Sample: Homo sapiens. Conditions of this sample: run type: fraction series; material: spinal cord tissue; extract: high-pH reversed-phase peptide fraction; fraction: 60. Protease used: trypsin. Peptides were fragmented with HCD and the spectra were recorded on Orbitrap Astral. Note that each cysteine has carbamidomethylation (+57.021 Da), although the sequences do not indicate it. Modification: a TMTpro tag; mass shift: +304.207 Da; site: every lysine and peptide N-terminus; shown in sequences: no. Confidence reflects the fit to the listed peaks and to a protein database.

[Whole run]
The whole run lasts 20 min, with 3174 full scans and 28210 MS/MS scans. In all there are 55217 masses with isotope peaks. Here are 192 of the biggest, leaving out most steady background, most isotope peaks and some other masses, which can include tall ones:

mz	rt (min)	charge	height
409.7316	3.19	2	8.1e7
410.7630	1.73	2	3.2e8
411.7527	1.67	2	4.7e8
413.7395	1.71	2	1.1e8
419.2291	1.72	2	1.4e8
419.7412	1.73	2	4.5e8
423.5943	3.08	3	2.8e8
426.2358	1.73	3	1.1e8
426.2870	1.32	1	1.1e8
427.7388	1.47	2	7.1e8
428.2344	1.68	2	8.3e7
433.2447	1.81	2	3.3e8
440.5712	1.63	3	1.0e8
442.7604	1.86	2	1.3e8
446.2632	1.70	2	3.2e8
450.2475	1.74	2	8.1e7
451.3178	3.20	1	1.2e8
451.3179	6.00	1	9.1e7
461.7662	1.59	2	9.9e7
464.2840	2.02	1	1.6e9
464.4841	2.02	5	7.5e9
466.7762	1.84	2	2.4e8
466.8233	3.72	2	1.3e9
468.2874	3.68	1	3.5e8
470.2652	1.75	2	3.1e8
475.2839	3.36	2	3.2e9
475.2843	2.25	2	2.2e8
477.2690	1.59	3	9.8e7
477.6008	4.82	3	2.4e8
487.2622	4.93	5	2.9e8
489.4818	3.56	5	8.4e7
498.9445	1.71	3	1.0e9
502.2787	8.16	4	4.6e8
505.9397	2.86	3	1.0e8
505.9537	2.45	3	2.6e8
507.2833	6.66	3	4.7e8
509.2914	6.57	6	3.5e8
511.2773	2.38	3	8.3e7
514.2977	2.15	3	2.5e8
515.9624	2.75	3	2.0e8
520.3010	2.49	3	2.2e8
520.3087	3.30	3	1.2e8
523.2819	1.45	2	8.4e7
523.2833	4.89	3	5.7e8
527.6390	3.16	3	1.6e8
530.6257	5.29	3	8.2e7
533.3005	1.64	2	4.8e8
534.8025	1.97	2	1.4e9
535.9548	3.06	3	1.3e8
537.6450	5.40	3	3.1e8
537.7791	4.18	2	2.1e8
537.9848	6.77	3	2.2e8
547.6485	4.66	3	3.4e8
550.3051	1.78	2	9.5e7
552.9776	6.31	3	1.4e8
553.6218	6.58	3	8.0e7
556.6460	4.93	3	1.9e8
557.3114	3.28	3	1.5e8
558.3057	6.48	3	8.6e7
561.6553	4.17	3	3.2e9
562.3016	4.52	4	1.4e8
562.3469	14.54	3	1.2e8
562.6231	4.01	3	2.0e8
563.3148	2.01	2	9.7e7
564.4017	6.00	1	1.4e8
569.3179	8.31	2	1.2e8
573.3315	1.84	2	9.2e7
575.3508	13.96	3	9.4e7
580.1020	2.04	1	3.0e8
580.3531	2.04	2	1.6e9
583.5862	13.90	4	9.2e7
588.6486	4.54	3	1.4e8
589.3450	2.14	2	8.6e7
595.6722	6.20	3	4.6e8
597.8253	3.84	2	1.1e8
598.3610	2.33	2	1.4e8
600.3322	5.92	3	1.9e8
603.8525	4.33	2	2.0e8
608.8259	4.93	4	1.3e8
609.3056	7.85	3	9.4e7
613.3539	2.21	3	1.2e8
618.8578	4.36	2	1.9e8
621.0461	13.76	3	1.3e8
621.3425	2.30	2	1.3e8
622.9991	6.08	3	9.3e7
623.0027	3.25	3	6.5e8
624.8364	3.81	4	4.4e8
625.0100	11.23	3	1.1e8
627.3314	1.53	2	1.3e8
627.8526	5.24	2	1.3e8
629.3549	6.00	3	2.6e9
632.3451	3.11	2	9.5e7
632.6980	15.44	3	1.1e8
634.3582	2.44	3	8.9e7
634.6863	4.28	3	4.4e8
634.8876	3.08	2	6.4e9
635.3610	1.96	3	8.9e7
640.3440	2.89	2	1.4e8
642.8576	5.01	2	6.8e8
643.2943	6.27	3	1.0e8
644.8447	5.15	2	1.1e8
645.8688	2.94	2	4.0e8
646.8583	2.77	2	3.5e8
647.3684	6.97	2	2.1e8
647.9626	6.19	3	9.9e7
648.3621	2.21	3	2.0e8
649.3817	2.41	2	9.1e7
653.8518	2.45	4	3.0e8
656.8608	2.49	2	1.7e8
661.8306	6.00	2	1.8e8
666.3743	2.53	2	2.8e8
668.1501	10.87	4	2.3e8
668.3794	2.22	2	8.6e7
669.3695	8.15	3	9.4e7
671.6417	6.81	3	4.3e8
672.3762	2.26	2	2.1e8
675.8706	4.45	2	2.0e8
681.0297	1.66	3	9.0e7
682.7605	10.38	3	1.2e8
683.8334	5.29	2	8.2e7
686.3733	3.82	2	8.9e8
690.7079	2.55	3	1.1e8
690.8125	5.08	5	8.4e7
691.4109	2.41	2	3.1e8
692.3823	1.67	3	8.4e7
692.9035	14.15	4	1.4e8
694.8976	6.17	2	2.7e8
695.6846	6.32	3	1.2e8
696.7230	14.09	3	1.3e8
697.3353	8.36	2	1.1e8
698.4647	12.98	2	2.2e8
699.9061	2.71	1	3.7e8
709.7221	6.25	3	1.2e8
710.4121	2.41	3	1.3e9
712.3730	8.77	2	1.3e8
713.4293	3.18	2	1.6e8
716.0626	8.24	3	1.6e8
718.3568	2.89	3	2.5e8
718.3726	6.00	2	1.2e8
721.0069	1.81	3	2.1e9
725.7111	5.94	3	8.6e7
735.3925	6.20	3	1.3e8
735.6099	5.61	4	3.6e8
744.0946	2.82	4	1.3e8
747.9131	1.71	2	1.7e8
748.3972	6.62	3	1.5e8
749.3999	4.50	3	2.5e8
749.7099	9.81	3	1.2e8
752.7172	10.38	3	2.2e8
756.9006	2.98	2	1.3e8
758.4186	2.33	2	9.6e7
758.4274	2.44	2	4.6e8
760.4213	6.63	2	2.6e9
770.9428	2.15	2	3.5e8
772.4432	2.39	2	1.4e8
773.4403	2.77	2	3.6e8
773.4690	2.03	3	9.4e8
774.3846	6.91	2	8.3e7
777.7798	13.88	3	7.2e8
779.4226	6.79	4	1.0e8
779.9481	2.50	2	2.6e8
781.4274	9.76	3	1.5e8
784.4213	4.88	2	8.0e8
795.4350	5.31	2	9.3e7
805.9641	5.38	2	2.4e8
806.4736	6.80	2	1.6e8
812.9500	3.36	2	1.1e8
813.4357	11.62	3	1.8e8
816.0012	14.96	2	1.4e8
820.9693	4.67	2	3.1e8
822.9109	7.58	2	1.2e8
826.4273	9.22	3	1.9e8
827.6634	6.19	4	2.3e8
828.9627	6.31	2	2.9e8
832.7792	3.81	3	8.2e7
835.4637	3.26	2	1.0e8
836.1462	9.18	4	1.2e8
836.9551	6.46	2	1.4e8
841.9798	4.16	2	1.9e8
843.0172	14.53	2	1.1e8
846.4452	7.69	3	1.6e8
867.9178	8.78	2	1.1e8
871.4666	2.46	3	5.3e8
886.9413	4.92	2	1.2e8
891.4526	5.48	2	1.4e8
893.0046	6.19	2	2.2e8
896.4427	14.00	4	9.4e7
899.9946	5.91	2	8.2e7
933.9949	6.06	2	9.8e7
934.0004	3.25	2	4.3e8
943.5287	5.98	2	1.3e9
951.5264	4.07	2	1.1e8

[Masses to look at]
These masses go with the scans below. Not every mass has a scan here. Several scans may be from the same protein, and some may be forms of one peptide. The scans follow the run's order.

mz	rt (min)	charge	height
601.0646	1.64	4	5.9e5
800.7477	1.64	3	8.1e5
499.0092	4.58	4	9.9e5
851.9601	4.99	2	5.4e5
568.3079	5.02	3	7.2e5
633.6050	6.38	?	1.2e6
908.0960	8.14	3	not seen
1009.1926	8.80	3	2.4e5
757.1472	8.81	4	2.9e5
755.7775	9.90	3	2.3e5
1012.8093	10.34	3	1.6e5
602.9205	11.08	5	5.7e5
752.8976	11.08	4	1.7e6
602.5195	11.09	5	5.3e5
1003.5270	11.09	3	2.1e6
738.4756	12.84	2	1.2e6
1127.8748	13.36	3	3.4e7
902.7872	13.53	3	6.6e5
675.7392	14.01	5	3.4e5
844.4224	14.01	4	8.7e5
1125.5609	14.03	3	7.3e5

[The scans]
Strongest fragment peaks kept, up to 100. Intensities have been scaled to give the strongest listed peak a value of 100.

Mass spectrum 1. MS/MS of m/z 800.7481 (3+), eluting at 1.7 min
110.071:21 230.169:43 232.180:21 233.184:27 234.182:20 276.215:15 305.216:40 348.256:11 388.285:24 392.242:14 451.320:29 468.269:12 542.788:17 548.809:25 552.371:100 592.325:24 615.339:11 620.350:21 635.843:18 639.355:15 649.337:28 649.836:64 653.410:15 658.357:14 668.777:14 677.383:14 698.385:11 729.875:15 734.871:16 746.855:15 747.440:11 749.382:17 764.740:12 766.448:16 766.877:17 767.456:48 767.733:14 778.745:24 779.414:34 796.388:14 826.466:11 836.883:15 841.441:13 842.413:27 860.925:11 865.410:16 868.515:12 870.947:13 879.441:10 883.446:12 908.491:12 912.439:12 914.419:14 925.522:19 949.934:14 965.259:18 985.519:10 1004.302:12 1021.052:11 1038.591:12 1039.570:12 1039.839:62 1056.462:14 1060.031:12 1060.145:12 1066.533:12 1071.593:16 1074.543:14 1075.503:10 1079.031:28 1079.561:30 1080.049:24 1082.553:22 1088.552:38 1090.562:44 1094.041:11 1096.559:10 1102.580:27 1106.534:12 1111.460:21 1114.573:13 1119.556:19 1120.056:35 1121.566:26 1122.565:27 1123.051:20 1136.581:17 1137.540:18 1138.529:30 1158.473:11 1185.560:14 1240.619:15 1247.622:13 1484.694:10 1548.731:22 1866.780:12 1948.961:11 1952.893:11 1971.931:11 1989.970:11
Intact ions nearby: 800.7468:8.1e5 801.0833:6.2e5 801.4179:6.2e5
Interpretation: DKEDSDSM(+15.99)TNTTK
Estimated confidence: 0.99
From: Protein AHNAK2 (AHNAK2, Q8IVF2)
Explained peaks:
305.216	whole tag
392.242	a1
451.320	y1
542.788	y7-H2O^2+
548.809	b4^2+
552.371	y2
592.325	b5^2+
649.836	b6^2+
653.410	y3
677.383	internal KED
766.877	b8^2+
767.456	y4
779.414	precursor-CH4SO^3+
865.410	b10-H2O^2+
868.515	y5
1102.580	y7
1484.694	y11-CH4SO
1548.731	y11

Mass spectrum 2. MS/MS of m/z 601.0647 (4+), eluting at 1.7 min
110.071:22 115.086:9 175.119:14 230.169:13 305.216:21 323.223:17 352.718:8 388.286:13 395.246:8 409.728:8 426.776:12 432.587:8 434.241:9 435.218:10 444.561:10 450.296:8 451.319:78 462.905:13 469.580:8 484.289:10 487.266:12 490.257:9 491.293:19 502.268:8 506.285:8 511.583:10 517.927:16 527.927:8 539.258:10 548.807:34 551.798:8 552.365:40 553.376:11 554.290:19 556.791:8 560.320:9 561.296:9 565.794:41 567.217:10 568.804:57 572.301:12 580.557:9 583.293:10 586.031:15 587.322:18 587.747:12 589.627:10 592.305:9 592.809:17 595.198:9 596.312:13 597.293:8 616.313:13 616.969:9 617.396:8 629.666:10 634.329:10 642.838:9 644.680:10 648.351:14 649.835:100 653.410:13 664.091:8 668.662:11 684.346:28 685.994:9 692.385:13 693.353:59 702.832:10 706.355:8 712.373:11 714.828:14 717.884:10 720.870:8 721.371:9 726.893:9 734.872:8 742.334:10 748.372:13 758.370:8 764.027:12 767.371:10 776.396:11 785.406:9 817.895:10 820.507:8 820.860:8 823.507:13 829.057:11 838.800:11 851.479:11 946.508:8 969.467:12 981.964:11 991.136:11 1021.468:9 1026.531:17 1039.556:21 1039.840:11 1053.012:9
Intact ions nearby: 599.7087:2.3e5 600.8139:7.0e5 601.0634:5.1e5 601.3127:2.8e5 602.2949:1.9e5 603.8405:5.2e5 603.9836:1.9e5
Interpretation: DKEDSDSM(+15.99)TNTTK at M+1
Estimated confidence: 0.99
From: Protein AHNAK2 (AHNAK2, Q8IVF2)
Explained peaks:
426.776	b2^2+
451.319	y1
491.293	b3^2+
548.807	b4^2+
552.365	y2
596.312	precursor-H2O^4+
649.835	b6^2+
653.410	y3
684.346	b7-H2O^2+
693.353	b7^2+
851.479	y5-NH3

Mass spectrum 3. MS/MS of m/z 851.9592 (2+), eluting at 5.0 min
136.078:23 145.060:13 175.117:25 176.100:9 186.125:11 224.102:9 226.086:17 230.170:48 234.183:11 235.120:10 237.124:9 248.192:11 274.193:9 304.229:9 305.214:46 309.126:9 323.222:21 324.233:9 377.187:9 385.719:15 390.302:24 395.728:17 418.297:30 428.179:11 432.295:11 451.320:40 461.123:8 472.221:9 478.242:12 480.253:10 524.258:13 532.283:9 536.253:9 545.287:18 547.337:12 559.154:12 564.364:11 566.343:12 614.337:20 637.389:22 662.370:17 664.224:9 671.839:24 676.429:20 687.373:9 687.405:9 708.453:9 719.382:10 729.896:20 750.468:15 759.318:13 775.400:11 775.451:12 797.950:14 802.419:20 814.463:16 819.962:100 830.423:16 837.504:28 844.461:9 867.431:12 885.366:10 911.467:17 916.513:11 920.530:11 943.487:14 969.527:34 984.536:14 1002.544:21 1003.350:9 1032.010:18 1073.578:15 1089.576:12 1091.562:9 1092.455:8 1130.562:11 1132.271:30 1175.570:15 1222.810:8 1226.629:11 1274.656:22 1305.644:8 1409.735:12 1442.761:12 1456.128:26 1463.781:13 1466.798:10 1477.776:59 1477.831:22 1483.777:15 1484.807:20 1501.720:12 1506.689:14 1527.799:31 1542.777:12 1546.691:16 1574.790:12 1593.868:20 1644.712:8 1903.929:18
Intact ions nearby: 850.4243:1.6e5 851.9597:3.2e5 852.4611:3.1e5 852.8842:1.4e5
Interpretation: LEGDM(+15.99)SLADK
Estimated confidence: 0.90
From: Protein AHNAK2 (AHNAK2, Q8IVF2)
Explained peaks:
305.214	whole tag
390.302	a1
418.297	b1
451.320	y1
547.337	b2
566.343	y2
637.389	y3
719.382	b4
750.468	y4
819.962	precursor-CH4SO^2+
837.504	y5
984.536	y6
1002.544	b7-CH4SO
1073.578	b8-CH4SO

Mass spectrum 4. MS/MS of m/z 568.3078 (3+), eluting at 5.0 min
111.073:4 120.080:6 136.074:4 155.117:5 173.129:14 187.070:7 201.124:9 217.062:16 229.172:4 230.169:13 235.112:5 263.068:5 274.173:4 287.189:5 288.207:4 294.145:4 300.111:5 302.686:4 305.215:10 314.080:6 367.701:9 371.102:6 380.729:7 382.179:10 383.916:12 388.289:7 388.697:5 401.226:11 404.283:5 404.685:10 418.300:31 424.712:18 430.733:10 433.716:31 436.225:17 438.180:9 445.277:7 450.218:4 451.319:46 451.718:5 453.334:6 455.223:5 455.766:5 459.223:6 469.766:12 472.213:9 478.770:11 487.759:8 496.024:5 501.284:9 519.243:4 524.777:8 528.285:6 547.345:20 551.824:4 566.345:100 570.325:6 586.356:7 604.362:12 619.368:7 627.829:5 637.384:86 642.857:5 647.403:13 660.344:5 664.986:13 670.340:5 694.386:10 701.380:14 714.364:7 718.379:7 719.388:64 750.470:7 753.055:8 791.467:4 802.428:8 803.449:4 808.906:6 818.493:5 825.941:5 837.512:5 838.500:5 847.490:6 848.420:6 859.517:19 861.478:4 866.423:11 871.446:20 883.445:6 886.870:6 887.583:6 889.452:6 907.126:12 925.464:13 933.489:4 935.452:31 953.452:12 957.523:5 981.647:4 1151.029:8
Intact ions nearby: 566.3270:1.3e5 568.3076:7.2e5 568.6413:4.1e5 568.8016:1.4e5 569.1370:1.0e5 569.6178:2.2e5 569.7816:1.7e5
Same neutral mass as scan 3, at another charge and at about the same time. Recurring here: scan 3's b1, b2, b4, y1, y2, y3, y4 and y5.
Interpretation: LEGDM(+15.99)SLADK
Estimated confidence: 0.99
From: Protein AHNAK2 (AHNAK2, Q8IVF2)
Explained peaks:
173.129	internal SL-CO
187.070	internal EG
201.124	internal SL
263.068	internal DM(+15.99)
305.215	whole tag
418.300	b1
451.319	y1
547.345	b2
566.345	y2
586.356	b3-H2O
604.362	b3
619.368	y3-H2O
637.384	y3
701.380	b4-H2O
719.388	b4
750.470	y4
802.428	b5-CH4SO
837.512	y5
848.420	b5-H2O
866.423	b5
889.452	b6-CH4SO
925.464	a6
935.452	b6-H2O
953.452	b6

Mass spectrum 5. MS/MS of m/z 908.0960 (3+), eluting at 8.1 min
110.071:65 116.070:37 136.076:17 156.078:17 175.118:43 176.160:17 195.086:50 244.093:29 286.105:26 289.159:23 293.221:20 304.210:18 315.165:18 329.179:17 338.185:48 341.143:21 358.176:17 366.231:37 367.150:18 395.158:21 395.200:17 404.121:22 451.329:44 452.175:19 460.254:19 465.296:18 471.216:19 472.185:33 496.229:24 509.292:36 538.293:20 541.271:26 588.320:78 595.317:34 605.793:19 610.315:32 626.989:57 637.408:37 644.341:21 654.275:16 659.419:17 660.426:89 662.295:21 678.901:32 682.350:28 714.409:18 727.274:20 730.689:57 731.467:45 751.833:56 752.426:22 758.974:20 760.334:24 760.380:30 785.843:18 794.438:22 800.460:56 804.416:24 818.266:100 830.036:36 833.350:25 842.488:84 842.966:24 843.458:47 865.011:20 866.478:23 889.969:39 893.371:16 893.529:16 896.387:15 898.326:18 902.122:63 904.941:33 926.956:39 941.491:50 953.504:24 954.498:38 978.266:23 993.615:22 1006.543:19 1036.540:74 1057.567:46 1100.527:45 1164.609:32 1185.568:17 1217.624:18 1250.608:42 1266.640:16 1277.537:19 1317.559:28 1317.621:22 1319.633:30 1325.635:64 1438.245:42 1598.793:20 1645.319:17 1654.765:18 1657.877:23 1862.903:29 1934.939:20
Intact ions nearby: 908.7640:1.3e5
Interpretation: LIEAEDNMNCQM(+15.99)SNITVTYR
Estimated confidence: 0.90
Other possibilities: LIEAEDNM(+15.99)NCQMSNITVTYR 0.10
From: Small nuclear ribonucleoprotein Sm D3 (SNRPD3, P62318)
Explained peaks, taking the likeliest candidate:
136.076	imm. Y
175.118	y1
338.185	y2
538.293	y4
605.793	y10-H2O^2+
660.426	b3
731.467	b4
751.833	y12^2+
752.426	y6
842.488	b5-H2O
866.478	y7
953.504	y8
1036.540	y9-CH4SO
1100.527	y9
1317.621	b9-NH3

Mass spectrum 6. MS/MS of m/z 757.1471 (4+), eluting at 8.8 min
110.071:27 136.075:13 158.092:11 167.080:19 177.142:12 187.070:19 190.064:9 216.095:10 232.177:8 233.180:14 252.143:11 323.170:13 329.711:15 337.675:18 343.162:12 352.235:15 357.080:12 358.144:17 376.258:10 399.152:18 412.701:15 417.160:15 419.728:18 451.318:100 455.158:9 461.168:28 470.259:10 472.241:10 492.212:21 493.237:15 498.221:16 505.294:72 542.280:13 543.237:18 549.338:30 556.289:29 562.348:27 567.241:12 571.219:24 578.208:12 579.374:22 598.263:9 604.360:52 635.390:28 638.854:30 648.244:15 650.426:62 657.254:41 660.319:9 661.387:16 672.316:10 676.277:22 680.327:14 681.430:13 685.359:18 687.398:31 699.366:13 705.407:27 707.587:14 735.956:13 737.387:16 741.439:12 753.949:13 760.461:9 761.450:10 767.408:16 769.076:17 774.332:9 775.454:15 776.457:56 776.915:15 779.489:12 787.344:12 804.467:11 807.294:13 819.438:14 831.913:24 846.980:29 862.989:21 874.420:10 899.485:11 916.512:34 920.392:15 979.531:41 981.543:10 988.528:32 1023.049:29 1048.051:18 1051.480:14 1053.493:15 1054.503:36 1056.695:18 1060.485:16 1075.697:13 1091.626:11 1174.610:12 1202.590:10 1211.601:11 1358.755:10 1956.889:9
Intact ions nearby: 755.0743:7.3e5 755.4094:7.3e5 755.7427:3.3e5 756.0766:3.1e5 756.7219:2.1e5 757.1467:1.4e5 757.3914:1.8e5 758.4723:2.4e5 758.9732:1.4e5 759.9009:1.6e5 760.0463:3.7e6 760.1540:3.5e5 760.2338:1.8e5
Interpretation: AEVTAPDGEVSLPSM(+15.99)EVDVQAQK at M+1
Estimated confidence: 0.70
Other possibilities: AEVTAPDGEVSLP(+15.99)SMEVDVQAQK at M+1 0.25
From: Protein AHNAK2 (AHNAK2, Q8IVF2)
Explained peaks, taking the likeliest candidate:
343.162	internal DVQ
376.258	b1
399.152	internal PDGE
451.318	y1
461.168	internal PSM(+15.99)E
498.221	internal PDGEV
505.294	b2
562.348	y2-NH3
579.374	y2
604.360	b3
650.426	y3
687.398	b4-H2O
705.407	b4
760.461	y4-H2O
761.450	y4-NH3
767.408	y11-H2O^2+
776.457	b5
988.528	b7
1091.626	y7
1174.610	b9
1202.590	y20-NH3^2+

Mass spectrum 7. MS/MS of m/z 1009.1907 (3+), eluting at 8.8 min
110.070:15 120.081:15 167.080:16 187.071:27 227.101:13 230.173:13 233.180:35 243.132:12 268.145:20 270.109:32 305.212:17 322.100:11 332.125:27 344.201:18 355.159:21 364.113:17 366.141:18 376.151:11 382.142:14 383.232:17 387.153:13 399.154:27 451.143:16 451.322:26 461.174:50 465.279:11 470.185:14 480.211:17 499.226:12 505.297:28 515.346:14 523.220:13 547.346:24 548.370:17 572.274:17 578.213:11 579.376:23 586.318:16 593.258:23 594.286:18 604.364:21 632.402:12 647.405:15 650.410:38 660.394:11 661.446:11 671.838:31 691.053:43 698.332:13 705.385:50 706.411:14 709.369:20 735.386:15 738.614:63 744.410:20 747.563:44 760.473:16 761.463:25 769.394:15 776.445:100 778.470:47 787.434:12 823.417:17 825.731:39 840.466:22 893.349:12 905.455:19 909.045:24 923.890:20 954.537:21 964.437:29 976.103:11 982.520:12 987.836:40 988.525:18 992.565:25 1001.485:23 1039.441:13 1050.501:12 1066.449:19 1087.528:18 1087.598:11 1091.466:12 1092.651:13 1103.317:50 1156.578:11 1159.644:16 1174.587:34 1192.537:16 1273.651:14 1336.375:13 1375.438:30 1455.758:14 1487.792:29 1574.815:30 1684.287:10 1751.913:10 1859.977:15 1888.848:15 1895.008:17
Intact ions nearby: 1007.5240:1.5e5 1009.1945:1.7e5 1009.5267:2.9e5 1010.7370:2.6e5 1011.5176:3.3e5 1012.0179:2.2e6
Interpretation: AEVTAPDGEVSLPSM(+15.99)EVDVQAQK at M+1
Estimated confidence: 0.80
Other possibilities: AEVTAPDGEVSLP(+15.99)SMEVDVQAQK at M+1 0.15
From: Protein AHNAK2 (AHNAK2, Q8IVF2)
Explained peaks, taking the likeliest candidate:
305.212	whole tag
451.322	y1
505.297	b2
579.376	y2
604.364	b3
632.402	y3-H2O
650.410	y3
776.445	b5
778.470	y4
988.525	b7
992.565	y6
1156.578	b9-H2O
1174.587	b9
1273.651	b10
1455.758	b12-H2O
1487.792	y11-CH4SO
1751.913	y13

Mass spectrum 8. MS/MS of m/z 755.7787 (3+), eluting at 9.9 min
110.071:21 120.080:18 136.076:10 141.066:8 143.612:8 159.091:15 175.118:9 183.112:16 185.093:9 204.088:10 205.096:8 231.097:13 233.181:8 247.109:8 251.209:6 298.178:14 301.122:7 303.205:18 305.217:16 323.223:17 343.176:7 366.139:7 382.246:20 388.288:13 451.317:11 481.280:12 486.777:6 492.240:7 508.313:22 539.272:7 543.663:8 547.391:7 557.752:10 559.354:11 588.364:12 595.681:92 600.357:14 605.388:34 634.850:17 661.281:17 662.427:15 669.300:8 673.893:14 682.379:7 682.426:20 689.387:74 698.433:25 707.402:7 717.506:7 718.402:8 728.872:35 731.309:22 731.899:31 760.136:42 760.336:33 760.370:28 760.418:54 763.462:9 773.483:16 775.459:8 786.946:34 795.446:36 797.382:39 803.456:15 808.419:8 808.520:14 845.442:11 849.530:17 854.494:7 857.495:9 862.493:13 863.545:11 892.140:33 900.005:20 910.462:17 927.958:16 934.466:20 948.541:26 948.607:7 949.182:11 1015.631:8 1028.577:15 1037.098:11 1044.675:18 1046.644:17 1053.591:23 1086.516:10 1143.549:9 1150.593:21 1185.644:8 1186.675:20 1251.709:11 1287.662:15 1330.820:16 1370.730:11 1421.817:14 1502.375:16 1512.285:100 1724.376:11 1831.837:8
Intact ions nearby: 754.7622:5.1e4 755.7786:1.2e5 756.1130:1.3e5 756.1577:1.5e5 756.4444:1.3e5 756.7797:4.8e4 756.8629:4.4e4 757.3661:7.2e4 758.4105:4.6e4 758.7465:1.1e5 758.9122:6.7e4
Interpretation: FKMPSFGVSAPGK
Estimated confidence: 0.90
From: Protein AHNAK2 (AHNAK2, Q8IVF2)
Explained peaks:
120.080	imm. F
303.205	y3^2+
451.317	y1
508.313	b3^2+
588.364	y3-NH3
600.357	b5^2+
605.388	y3
673.893	b6^2+
682.379	y11-H2O^2+
763.462	y5
786.946	b9-NH3^2+
795.446	b9^2+
1015.631	b3

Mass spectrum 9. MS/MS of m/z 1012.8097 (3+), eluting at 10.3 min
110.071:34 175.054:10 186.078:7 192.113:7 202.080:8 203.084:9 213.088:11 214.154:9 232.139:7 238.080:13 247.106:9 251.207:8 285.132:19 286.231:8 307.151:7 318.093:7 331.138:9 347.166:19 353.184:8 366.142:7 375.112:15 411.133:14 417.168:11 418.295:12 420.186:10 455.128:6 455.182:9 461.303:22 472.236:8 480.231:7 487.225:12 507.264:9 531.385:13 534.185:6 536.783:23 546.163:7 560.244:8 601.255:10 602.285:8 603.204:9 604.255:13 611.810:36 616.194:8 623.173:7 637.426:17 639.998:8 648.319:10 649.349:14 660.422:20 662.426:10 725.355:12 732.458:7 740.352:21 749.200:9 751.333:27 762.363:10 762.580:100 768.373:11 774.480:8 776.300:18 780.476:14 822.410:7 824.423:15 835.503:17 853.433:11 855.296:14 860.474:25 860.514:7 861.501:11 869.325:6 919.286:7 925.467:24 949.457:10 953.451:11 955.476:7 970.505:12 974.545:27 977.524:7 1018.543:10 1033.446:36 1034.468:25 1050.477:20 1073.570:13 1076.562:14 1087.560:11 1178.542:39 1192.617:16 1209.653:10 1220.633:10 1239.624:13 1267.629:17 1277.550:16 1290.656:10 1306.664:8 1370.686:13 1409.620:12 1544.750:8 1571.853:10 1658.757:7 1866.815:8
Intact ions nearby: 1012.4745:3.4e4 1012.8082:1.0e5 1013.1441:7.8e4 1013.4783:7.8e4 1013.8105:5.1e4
Interpretation: LIEAEDNMNCQMSN(+0.98)ITVTYRDGR at M+1
Estimated confidence: 0.15
Other possibilities: LIEAEDNMN(+0.98)CQMSNITVTYRDGR at M+1 0.10; LIEAEDN(+0.98)MNCQMSNITVTYRDGR at M+1 0.10; LIEAEDNMNCQ(+0.98)MSNITVTYRDGR at M+1 0.05; other 0.60
From: Small nuclear ribonucleoprotein Sm D3 (SNRPD3, P62318), if the peptide is right
Explained peaks, taking the likeliest candidate:
232.139	y2
347.166	y3
418.295	b1
531.385	b2
648.319	y5-H2O
660.422	b3
762.363	y13-H2O^2+
860.514	b5
1192.617	a8
1220.633	b8

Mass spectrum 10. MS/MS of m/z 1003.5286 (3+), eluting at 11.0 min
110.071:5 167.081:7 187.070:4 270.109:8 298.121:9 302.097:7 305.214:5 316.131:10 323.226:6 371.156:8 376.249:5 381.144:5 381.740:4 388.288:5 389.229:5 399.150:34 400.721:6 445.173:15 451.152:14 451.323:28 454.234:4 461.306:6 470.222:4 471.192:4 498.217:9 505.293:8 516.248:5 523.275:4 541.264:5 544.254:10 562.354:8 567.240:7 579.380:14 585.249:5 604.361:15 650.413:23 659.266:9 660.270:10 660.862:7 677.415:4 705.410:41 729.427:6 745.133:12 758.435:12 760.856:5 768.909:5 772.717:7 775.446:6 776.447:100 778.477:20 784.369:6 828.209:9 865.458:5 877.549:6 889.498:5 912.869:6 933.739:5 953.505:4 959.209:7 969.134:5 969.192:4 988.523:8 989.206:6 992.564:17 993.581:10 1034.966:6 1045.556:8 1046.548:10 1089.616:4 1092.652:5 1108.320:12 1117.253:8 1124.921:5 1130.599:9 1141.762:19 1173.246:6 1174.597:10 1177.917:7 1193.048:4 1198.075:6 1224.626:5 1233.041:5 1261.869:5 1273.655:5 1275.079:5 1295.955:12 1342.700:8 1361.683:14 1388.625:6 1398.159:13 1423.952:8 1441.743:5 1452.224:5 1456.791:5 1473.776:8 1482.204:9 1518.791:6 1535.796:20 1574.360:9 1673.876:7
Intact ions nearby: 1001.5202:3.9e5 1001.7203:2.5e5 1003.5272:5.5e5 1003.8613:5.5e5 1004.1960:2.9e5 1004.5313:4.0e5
Interpretation: AEVTAPDGEVSLPSMEVDVQAQK
Estimated confidence: 0.99
From: Protein AHNAK2 (AHNAK2, Q8IVF2)
Explained peaks:
270.109	internal PDG
298.121	internal PSM-H2O
302.097	internal DGE
305.214	whole tag
316.131	internal PSM
376.249	b1
399.150	internal PDGE
445.173	internal PSME
451.323	y1
498.217	internal PDGEV
505.293	b2
562.354	y2-NH3
579.380	y2
585.249	internal PDGEVS
604.361	b3
650.413	y3
659.266	internal PSMEVD
677.415	a4
705.410	b4
758.435	b5-H2O
776.447	b5
778.477	y4
877.549	y5
988.523	b7
992.564	y6
1045.556	b8
1174.597	b9
1273.655	b10
1342.700	b11-H2O
1473.776	b12
1518.791	y11-NH3
1535.796	y11

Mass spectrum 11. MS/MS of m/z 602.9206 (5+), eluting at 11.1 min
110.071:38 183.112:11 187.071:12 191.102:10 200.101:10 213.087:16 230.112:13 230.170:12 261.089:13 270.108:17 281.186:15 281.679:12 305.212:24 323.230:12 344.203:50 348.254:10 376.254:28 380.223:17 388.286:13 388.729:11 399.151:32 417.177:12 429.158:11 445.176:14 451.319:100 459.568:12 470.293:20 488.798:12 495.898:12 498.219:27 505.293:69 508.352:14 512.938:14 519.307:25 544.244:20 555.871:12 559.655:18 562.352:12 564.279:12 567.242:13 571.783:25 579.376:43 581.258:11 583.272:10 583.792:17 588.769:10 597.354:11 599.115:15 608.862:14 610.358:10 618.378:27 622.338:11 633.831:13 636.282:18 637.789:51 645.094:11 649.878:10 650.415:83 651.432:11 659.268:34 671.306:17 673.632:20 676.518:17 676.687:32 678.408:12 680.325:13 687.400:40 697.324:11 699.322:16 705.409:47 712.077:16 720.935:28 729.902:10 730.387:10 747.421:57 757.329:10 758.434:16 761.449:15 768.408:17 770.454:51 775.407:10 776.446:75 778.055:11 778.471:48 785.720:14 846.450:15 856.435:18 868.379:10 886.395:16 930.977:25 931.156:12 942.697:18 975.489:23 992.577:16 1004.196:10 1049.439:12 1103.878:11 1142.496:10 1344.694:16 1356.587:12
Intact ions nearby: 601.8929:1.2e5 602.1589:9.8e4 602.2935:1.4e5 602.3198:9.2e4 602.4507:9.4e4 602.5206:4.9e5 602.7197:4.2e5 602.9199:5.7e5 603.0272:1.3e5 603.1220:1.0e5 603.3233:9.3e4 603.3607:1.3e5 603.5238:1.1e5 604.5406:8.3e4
Interpretation: AEVTAPDGEVSLPSMEVDVQAQK at M+2
Estimated confidence: 0.90
From: Protein AHNAK2 (AHNAK2, Q8IVF2)
Explained peaks:
270.108	internal PDG
281.679	y2-NH3^2+
305.212	whole tag
348.254	a1
376.254	b1
399.151	internal PDGE
445.176	internal PSME
451.319	y1
498.219	internal PDGEV
505.293	b2
544.244	internal PSMEV
562.352	y2-NH3
579.376	y2
599.115	precursor-NH3^5+
650.415	y3
659.268	internal PSMEVD
687.400	b4-H2O
705.409	b4
758.434	b5-H2O
761.449	y4-NH3
768.408	y11^2+
776.446	b5
778.471	y4
992.577	y6

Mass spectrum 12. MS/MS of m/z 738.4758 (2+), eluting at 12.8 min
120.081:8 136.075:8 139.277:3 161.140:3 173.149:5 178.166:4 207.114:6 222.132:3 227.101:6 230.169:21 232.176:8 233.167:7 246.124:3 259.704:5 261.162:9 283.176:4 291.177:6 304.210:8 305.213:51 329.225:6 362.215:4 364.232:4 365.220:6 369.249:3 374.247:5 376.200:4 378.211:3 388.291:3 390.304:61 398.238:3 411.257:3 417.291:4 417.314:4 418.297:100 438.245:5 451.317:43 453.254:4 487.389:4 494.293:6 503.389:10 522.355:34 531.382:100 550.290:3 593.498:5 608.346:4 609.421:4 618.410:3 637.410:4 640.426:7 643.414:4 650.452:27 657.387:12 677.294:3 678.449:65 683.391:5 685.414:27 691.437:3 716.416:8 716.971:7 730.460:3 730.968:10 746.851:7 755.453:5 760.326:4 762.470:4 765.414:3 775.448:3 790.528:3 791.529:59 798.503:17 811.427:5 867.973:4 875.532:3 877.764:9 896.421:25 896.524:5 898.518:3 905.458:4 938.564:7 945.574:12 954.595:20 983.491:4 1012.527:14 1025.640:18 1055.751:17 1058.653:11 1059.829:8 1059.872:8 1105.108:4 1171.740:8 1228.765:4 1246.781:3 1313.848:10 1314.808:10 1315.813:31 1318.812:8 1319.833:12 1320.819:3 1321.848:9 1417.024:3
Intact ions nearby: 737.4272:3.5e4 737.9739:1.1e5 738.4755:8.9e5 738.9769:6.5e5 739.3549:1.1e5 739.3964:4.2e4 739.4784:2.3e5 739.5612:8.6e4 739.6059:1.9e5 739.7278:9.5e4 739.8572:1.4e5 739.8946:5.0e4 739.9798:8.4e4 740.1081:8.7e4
Interpretation: ILFIYAK
Estimated confidence: 0.99
From: TBC1 domain family member 13 (TBC1D13, Q9NVG8)
Explained peaks:
120.081	imm. F
136.075	imm. Y
305.213	whole tag
390.304	a1
418.297	b1
451.317	y1
503.389	a2
522.355	y2
531.382	b2
650.452	a3
678.449	b3
685.414	y3
791.529	b4
798.503	y4
945.574	y5
954.595	b5
1025.640	b6
1058.653	y6

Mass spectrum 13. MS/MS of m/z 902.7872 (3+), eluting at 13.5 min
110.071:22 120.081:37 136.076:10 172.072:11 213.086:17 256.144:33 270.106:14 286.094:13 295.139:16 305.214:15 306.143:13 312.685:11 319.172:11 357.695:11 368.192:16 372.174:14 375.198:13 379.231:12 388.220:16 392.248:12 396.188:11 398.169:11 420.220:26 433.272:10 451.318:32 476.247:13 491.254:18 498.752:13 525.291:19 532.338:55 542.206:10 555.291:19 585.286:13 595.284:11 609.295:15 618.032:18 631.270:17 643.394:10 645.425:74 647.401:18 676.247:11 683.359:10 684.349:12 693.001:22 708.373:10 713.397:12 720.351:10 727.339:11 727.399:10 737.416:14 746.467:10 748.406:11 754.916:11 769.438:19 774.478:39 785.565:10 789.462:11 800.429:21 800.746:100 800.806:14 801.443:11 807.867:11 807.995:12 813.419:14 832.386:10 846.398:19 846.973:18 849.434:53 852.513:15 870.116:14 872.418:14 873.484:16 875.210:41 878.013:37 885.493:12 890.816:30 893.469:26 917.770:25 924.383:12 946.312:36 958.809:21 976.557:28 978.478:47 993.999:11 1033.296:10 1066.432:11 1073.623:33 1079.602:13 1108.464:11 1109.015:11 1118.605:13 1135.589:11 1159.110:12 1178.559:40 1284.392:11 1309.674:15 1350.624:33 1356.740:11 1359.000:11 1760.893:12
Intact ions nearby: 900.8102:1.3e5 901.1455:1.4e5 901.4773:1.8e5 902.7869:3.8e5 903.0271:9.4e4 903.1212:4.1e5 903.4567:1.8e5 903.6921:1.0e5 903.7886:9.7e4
Interpretation: AGVLEELGPWGDSLEETGAATGSR
Estimated confidence: 0.90
From: Protein AHNAK2 (AHNAK2, Q8IVF2)
Explained peaks:
305.214	whole tag
319.172	y3
372.174	internal LEE
420.220	y4
433.272	b2
491.254	y5
532.338	b3
645.425	b4
720.351	y8
746.467	a5
774.478	b5
832.386	y9-NH3
885.493	b6-H2O
1073.623	b8
1178.559	y12
1350.624	y14
1356.740	b10

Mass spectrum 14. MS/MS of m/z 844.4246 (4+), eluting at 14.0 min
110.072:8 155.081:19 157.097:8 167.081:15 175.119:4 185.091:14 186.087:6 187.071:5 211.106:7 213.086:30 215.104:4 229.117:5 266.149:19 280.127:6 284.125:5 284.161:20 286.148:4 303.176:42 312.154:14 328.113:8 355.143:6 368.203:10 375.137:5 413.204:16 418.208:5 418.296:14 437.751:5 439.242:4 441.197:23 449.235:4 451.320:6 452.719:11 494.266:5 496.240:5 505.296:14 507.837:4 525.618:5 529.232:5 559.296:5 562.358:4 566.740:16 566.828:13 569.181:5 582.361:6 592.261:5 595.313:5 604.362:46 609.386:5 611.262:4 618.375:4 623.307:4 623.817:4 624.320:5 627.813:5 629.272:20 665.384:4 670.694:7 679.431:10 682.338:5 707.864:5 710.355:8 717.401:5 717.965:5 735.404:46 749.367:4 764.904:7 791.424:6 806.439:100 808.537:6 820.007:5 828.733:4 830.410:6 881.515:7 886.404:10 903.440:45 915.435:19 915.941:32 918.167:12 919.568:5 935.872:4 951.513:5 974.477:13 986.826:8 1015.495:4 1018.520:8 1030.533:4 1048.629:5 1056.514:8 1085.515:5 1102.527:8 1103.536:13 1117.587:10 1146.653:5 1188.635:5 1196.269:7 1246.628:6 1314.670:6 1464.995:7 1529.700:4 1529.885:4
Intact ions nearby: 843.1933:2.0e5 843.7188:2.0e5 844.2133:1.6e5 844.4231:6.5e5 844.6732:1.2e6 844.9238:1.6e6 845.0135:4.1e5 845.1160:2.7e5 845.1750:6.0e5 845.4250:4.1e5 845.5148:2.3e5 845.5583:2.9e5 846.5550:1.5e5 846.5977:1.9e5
Interpretation: AEVMAPDVEVSLPSVETDVQAPGSMLDGAR
Estimated confidence: 0.99
From: Protein AHNAK2 (AHNAK2, Q8IVF2)
Explained peaks:
155.081	internal PG
157.097	internal PS-CO
167.081	internal PS-H2O
175.119	y1
185.091	internal PS
211.106	internal EV-H2O
213.086	internal PD
215.104	internal DV
229.117	internal EV
266.149	y5^2+
284.125	internal APD
284.161	internal PSV
286.148	y3-NH3
303.176	y3
312.154	internal PDV
413.204	internal PSVE
418.208	y4
441.197	internal PDVE
505.296	b2
604.362	b3
717.401	b4-H2O
735.404	b4
749.367	y7
806.439	b5
886.404	y9-NH3
903.440	y9
915.435	y18^2+
915.941	y18^2+ isotope
974.477	y10
1015.495	y20^2+
1018.520	b7
1056.514	y21-NH3^2+
1085.515	y11-NH3
1102.527	y11
1117.587	b8
1246.628	b9
1529.700	y15-NH3

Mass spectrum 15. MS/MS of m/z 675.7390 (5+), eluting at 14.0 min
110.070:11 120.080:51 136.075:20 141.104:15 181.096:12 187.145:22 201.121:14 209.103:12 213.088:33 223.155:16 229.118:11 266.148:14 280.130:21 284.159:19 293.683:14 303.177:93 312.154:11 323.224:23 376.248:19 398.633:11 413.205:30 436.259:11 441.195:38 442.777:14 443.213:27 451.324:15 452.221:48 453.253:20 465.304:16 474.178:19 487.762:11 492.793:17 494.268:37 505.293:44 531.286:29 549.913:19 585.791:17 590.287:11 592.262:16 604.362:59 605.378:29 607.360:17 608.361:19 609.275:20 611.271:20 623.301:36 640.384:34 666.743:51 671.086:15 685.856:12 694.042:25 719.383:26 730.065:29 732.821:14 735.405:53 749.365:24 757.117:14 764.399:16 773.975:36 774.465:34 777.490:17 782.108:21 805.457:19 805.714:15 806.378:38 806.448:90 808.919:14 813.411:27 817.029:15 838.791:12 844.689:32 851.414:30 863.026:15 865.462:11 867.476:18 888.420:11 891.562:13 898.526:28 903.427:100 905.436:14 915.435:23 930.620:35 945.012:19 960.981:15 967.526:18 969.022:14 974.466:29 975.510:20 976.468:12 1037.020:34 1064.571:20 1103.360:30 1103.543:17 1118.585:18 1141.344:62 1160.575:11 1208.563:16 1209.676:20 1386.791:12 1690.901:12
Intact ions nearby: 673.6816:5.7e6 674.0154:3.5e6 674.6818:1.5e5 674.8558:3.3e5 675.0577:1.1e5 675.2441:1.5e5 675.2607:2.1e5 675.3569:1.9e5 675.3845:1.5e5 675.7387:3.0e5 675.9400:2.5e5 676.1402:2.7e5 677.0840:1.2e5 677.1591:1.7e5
Same neutral mass as scan 14, in a different charge state and at about the same time. Recurring here: scan 14's b4, b5, y3, y5^2+, y7, y9, y10 and y18^2+.
Interpretation: AEVMAPDVEVSLPSVETDVQAPGSMLDGAR
Estimated confidence: 0.90
From: Protein AHNAK2 (AHNAK2, Q8IVF2)
Explained peaks:
266.148	y5^2+
284.159	internal PSV
303.177	y3
312.154	internal PDV
376.248	b1
413.205	internal PSVE
441.195	internal PDVE
443.213	y9-H2O^2+
452.221	y9^2+
505.293	b2
531.286	y5
604.362	b3
735.405	b4
749.365	y7
806.378	y8
806.448	b5
903.427	y9
915.435	y18^2+
974.466	y10

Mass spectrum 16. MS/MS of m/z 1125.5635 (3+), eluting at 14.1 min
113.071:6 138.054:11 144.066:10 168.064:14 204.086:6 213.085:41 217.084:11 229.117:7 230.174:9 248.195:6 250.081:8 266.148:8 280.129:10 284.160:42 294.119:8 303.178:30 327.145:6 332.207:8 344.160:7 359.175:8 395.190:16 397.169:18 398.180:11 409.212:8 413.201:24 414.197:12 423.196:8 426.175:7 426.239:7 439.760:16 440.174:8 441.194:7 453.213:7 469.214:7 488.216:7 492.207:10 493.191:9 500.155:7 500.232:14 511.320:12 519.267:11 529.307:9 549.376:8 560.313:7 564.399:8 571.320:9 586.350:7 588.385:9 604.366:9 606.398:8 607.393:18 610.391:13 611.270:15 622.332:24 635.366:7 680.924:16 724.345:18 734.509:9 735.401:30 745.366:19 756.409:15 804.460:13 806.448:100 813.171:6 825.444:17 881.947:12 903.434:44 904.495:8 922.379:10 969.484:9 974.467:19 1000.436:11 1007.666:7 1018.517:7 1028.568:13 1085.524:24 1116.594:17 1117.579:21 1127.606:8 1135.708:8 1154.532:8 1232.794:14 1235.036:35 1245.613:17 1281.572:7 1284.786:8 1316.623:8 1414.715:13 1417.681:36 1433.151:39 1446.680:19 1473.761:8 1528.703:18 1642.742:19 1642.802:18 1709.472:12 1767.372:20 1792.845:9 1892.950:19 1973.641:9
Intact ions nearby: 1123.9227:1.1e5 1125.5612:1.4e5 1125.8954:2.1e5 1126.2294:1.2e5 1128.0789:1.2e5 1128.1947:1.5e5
Same neutral mass as scan 14, at another charge and at about the same time. Shared peaks include scan 14's b4, b5, b7, b8, y3, y5^2+, y9 and y10.
Interpretation: AEVMAPDVEVSLPSVETDVQAPGSMLDGAR
Estimated confidence: 0.90
From: Protein AHNAK2 (AHNAK2, Q8IVF2)
Explained peaks:
266.148	y5^2+
284.160	internal PSV
303.178	y3
413.201	internal PSVE
414.197	internal DVQA
441.194	internal PDVE
586.350	b3-H2O
604.366	b3
735.401	b4
806.448	b5
903.434	y9
974.467	y10
1018.517	b7
1085.524	y11-NH3
1117.579	b8
1316.623	y13
1414.715	b11-H2O
1417.681	y14
1528.703	y15-H2O

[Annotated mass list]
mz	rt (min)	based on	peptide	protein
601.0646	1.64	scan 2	DKEDSDSM(+15.99)TNTTK at M+1	AHNAK2
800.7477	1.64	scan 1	DKEDSDSM(+15.99)TNTTK	AHNAK2
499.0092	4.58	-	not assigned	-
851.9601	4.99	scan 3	LEGDM(+15.99)SLADK	AHNAK2
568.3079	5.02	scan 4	LEGDM(+15.99)SLADK	AHNAK2
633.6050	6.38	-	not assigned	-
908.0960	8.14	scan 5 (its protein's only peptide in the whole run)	LIEAEDNMNCQM(+15.99)SNITVTYR (site uncertain)	SNRPD3 (rests on one peptide)
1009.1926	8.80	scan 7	AEVTAPDGEVSLPSM(+15.99)EVDVQAQK at M+1 (site uncertain)	AHNAK2
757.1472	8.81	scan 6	AEVTAPDGEVSLPSM(+15.99)EVDVQAQK at M+1 (site uncertain)	AHNAK2
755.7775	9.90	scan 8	FKMPSFGVSAPGK	AHNAK2
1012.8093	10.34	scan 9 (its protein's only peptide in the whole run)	LIEAEDNMNCQMSN(+0.98)ITVTYRDGR at M+1 (only a guess)	SNRPD3, if the peptide is right (rests on one peptide)
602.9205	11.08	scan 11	AEVTAPDGEVSLPSMEVDVQAQK at M+2	AHNAK2
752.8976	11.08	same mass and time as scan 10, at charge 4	AEVTAPDGEVSLPSMEVDVQAQK	AHNAK2
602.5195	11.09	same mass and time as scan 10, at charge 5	AEVTAPDGEVSLPSMEVDVQAQK	AHNAK2
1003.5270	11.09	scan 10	AEVTAPDGEVSLPSMEVDVQAQK	AHNAK2
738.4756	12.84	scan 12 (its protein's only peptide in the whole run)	ILFIYAK	TBC1D13 (rests on one peptide)
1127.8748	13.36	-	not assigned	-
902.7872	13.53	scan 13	AGVLEELGPWGDSLEETGAATGSR	AHNAK2
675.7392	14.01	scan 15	AEVMAPDVEVSLPSVETDVQAPGSMLDGAR	AHNAK2
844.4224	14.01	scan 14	AEVMAPDVEVSLPSVETDVQAPGSMLDGAR	AHNAK2
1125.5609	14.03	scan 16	AEVMAPDVEVSLPSVETDVQAPGSMLDGAR	AHNAK2

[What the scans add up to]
- Scans 1, 2, 3, 4, 6, 7, 8, 10, 11, 13, 14, 15 and 16: 6 peptides of Protein AHNAK2 (AHNAK2, Q8IVF2). These scans cover residues 353-376, 635-647, 838-850, 950-972, 2300-2309 and 4580-4609 of its 5795 residues.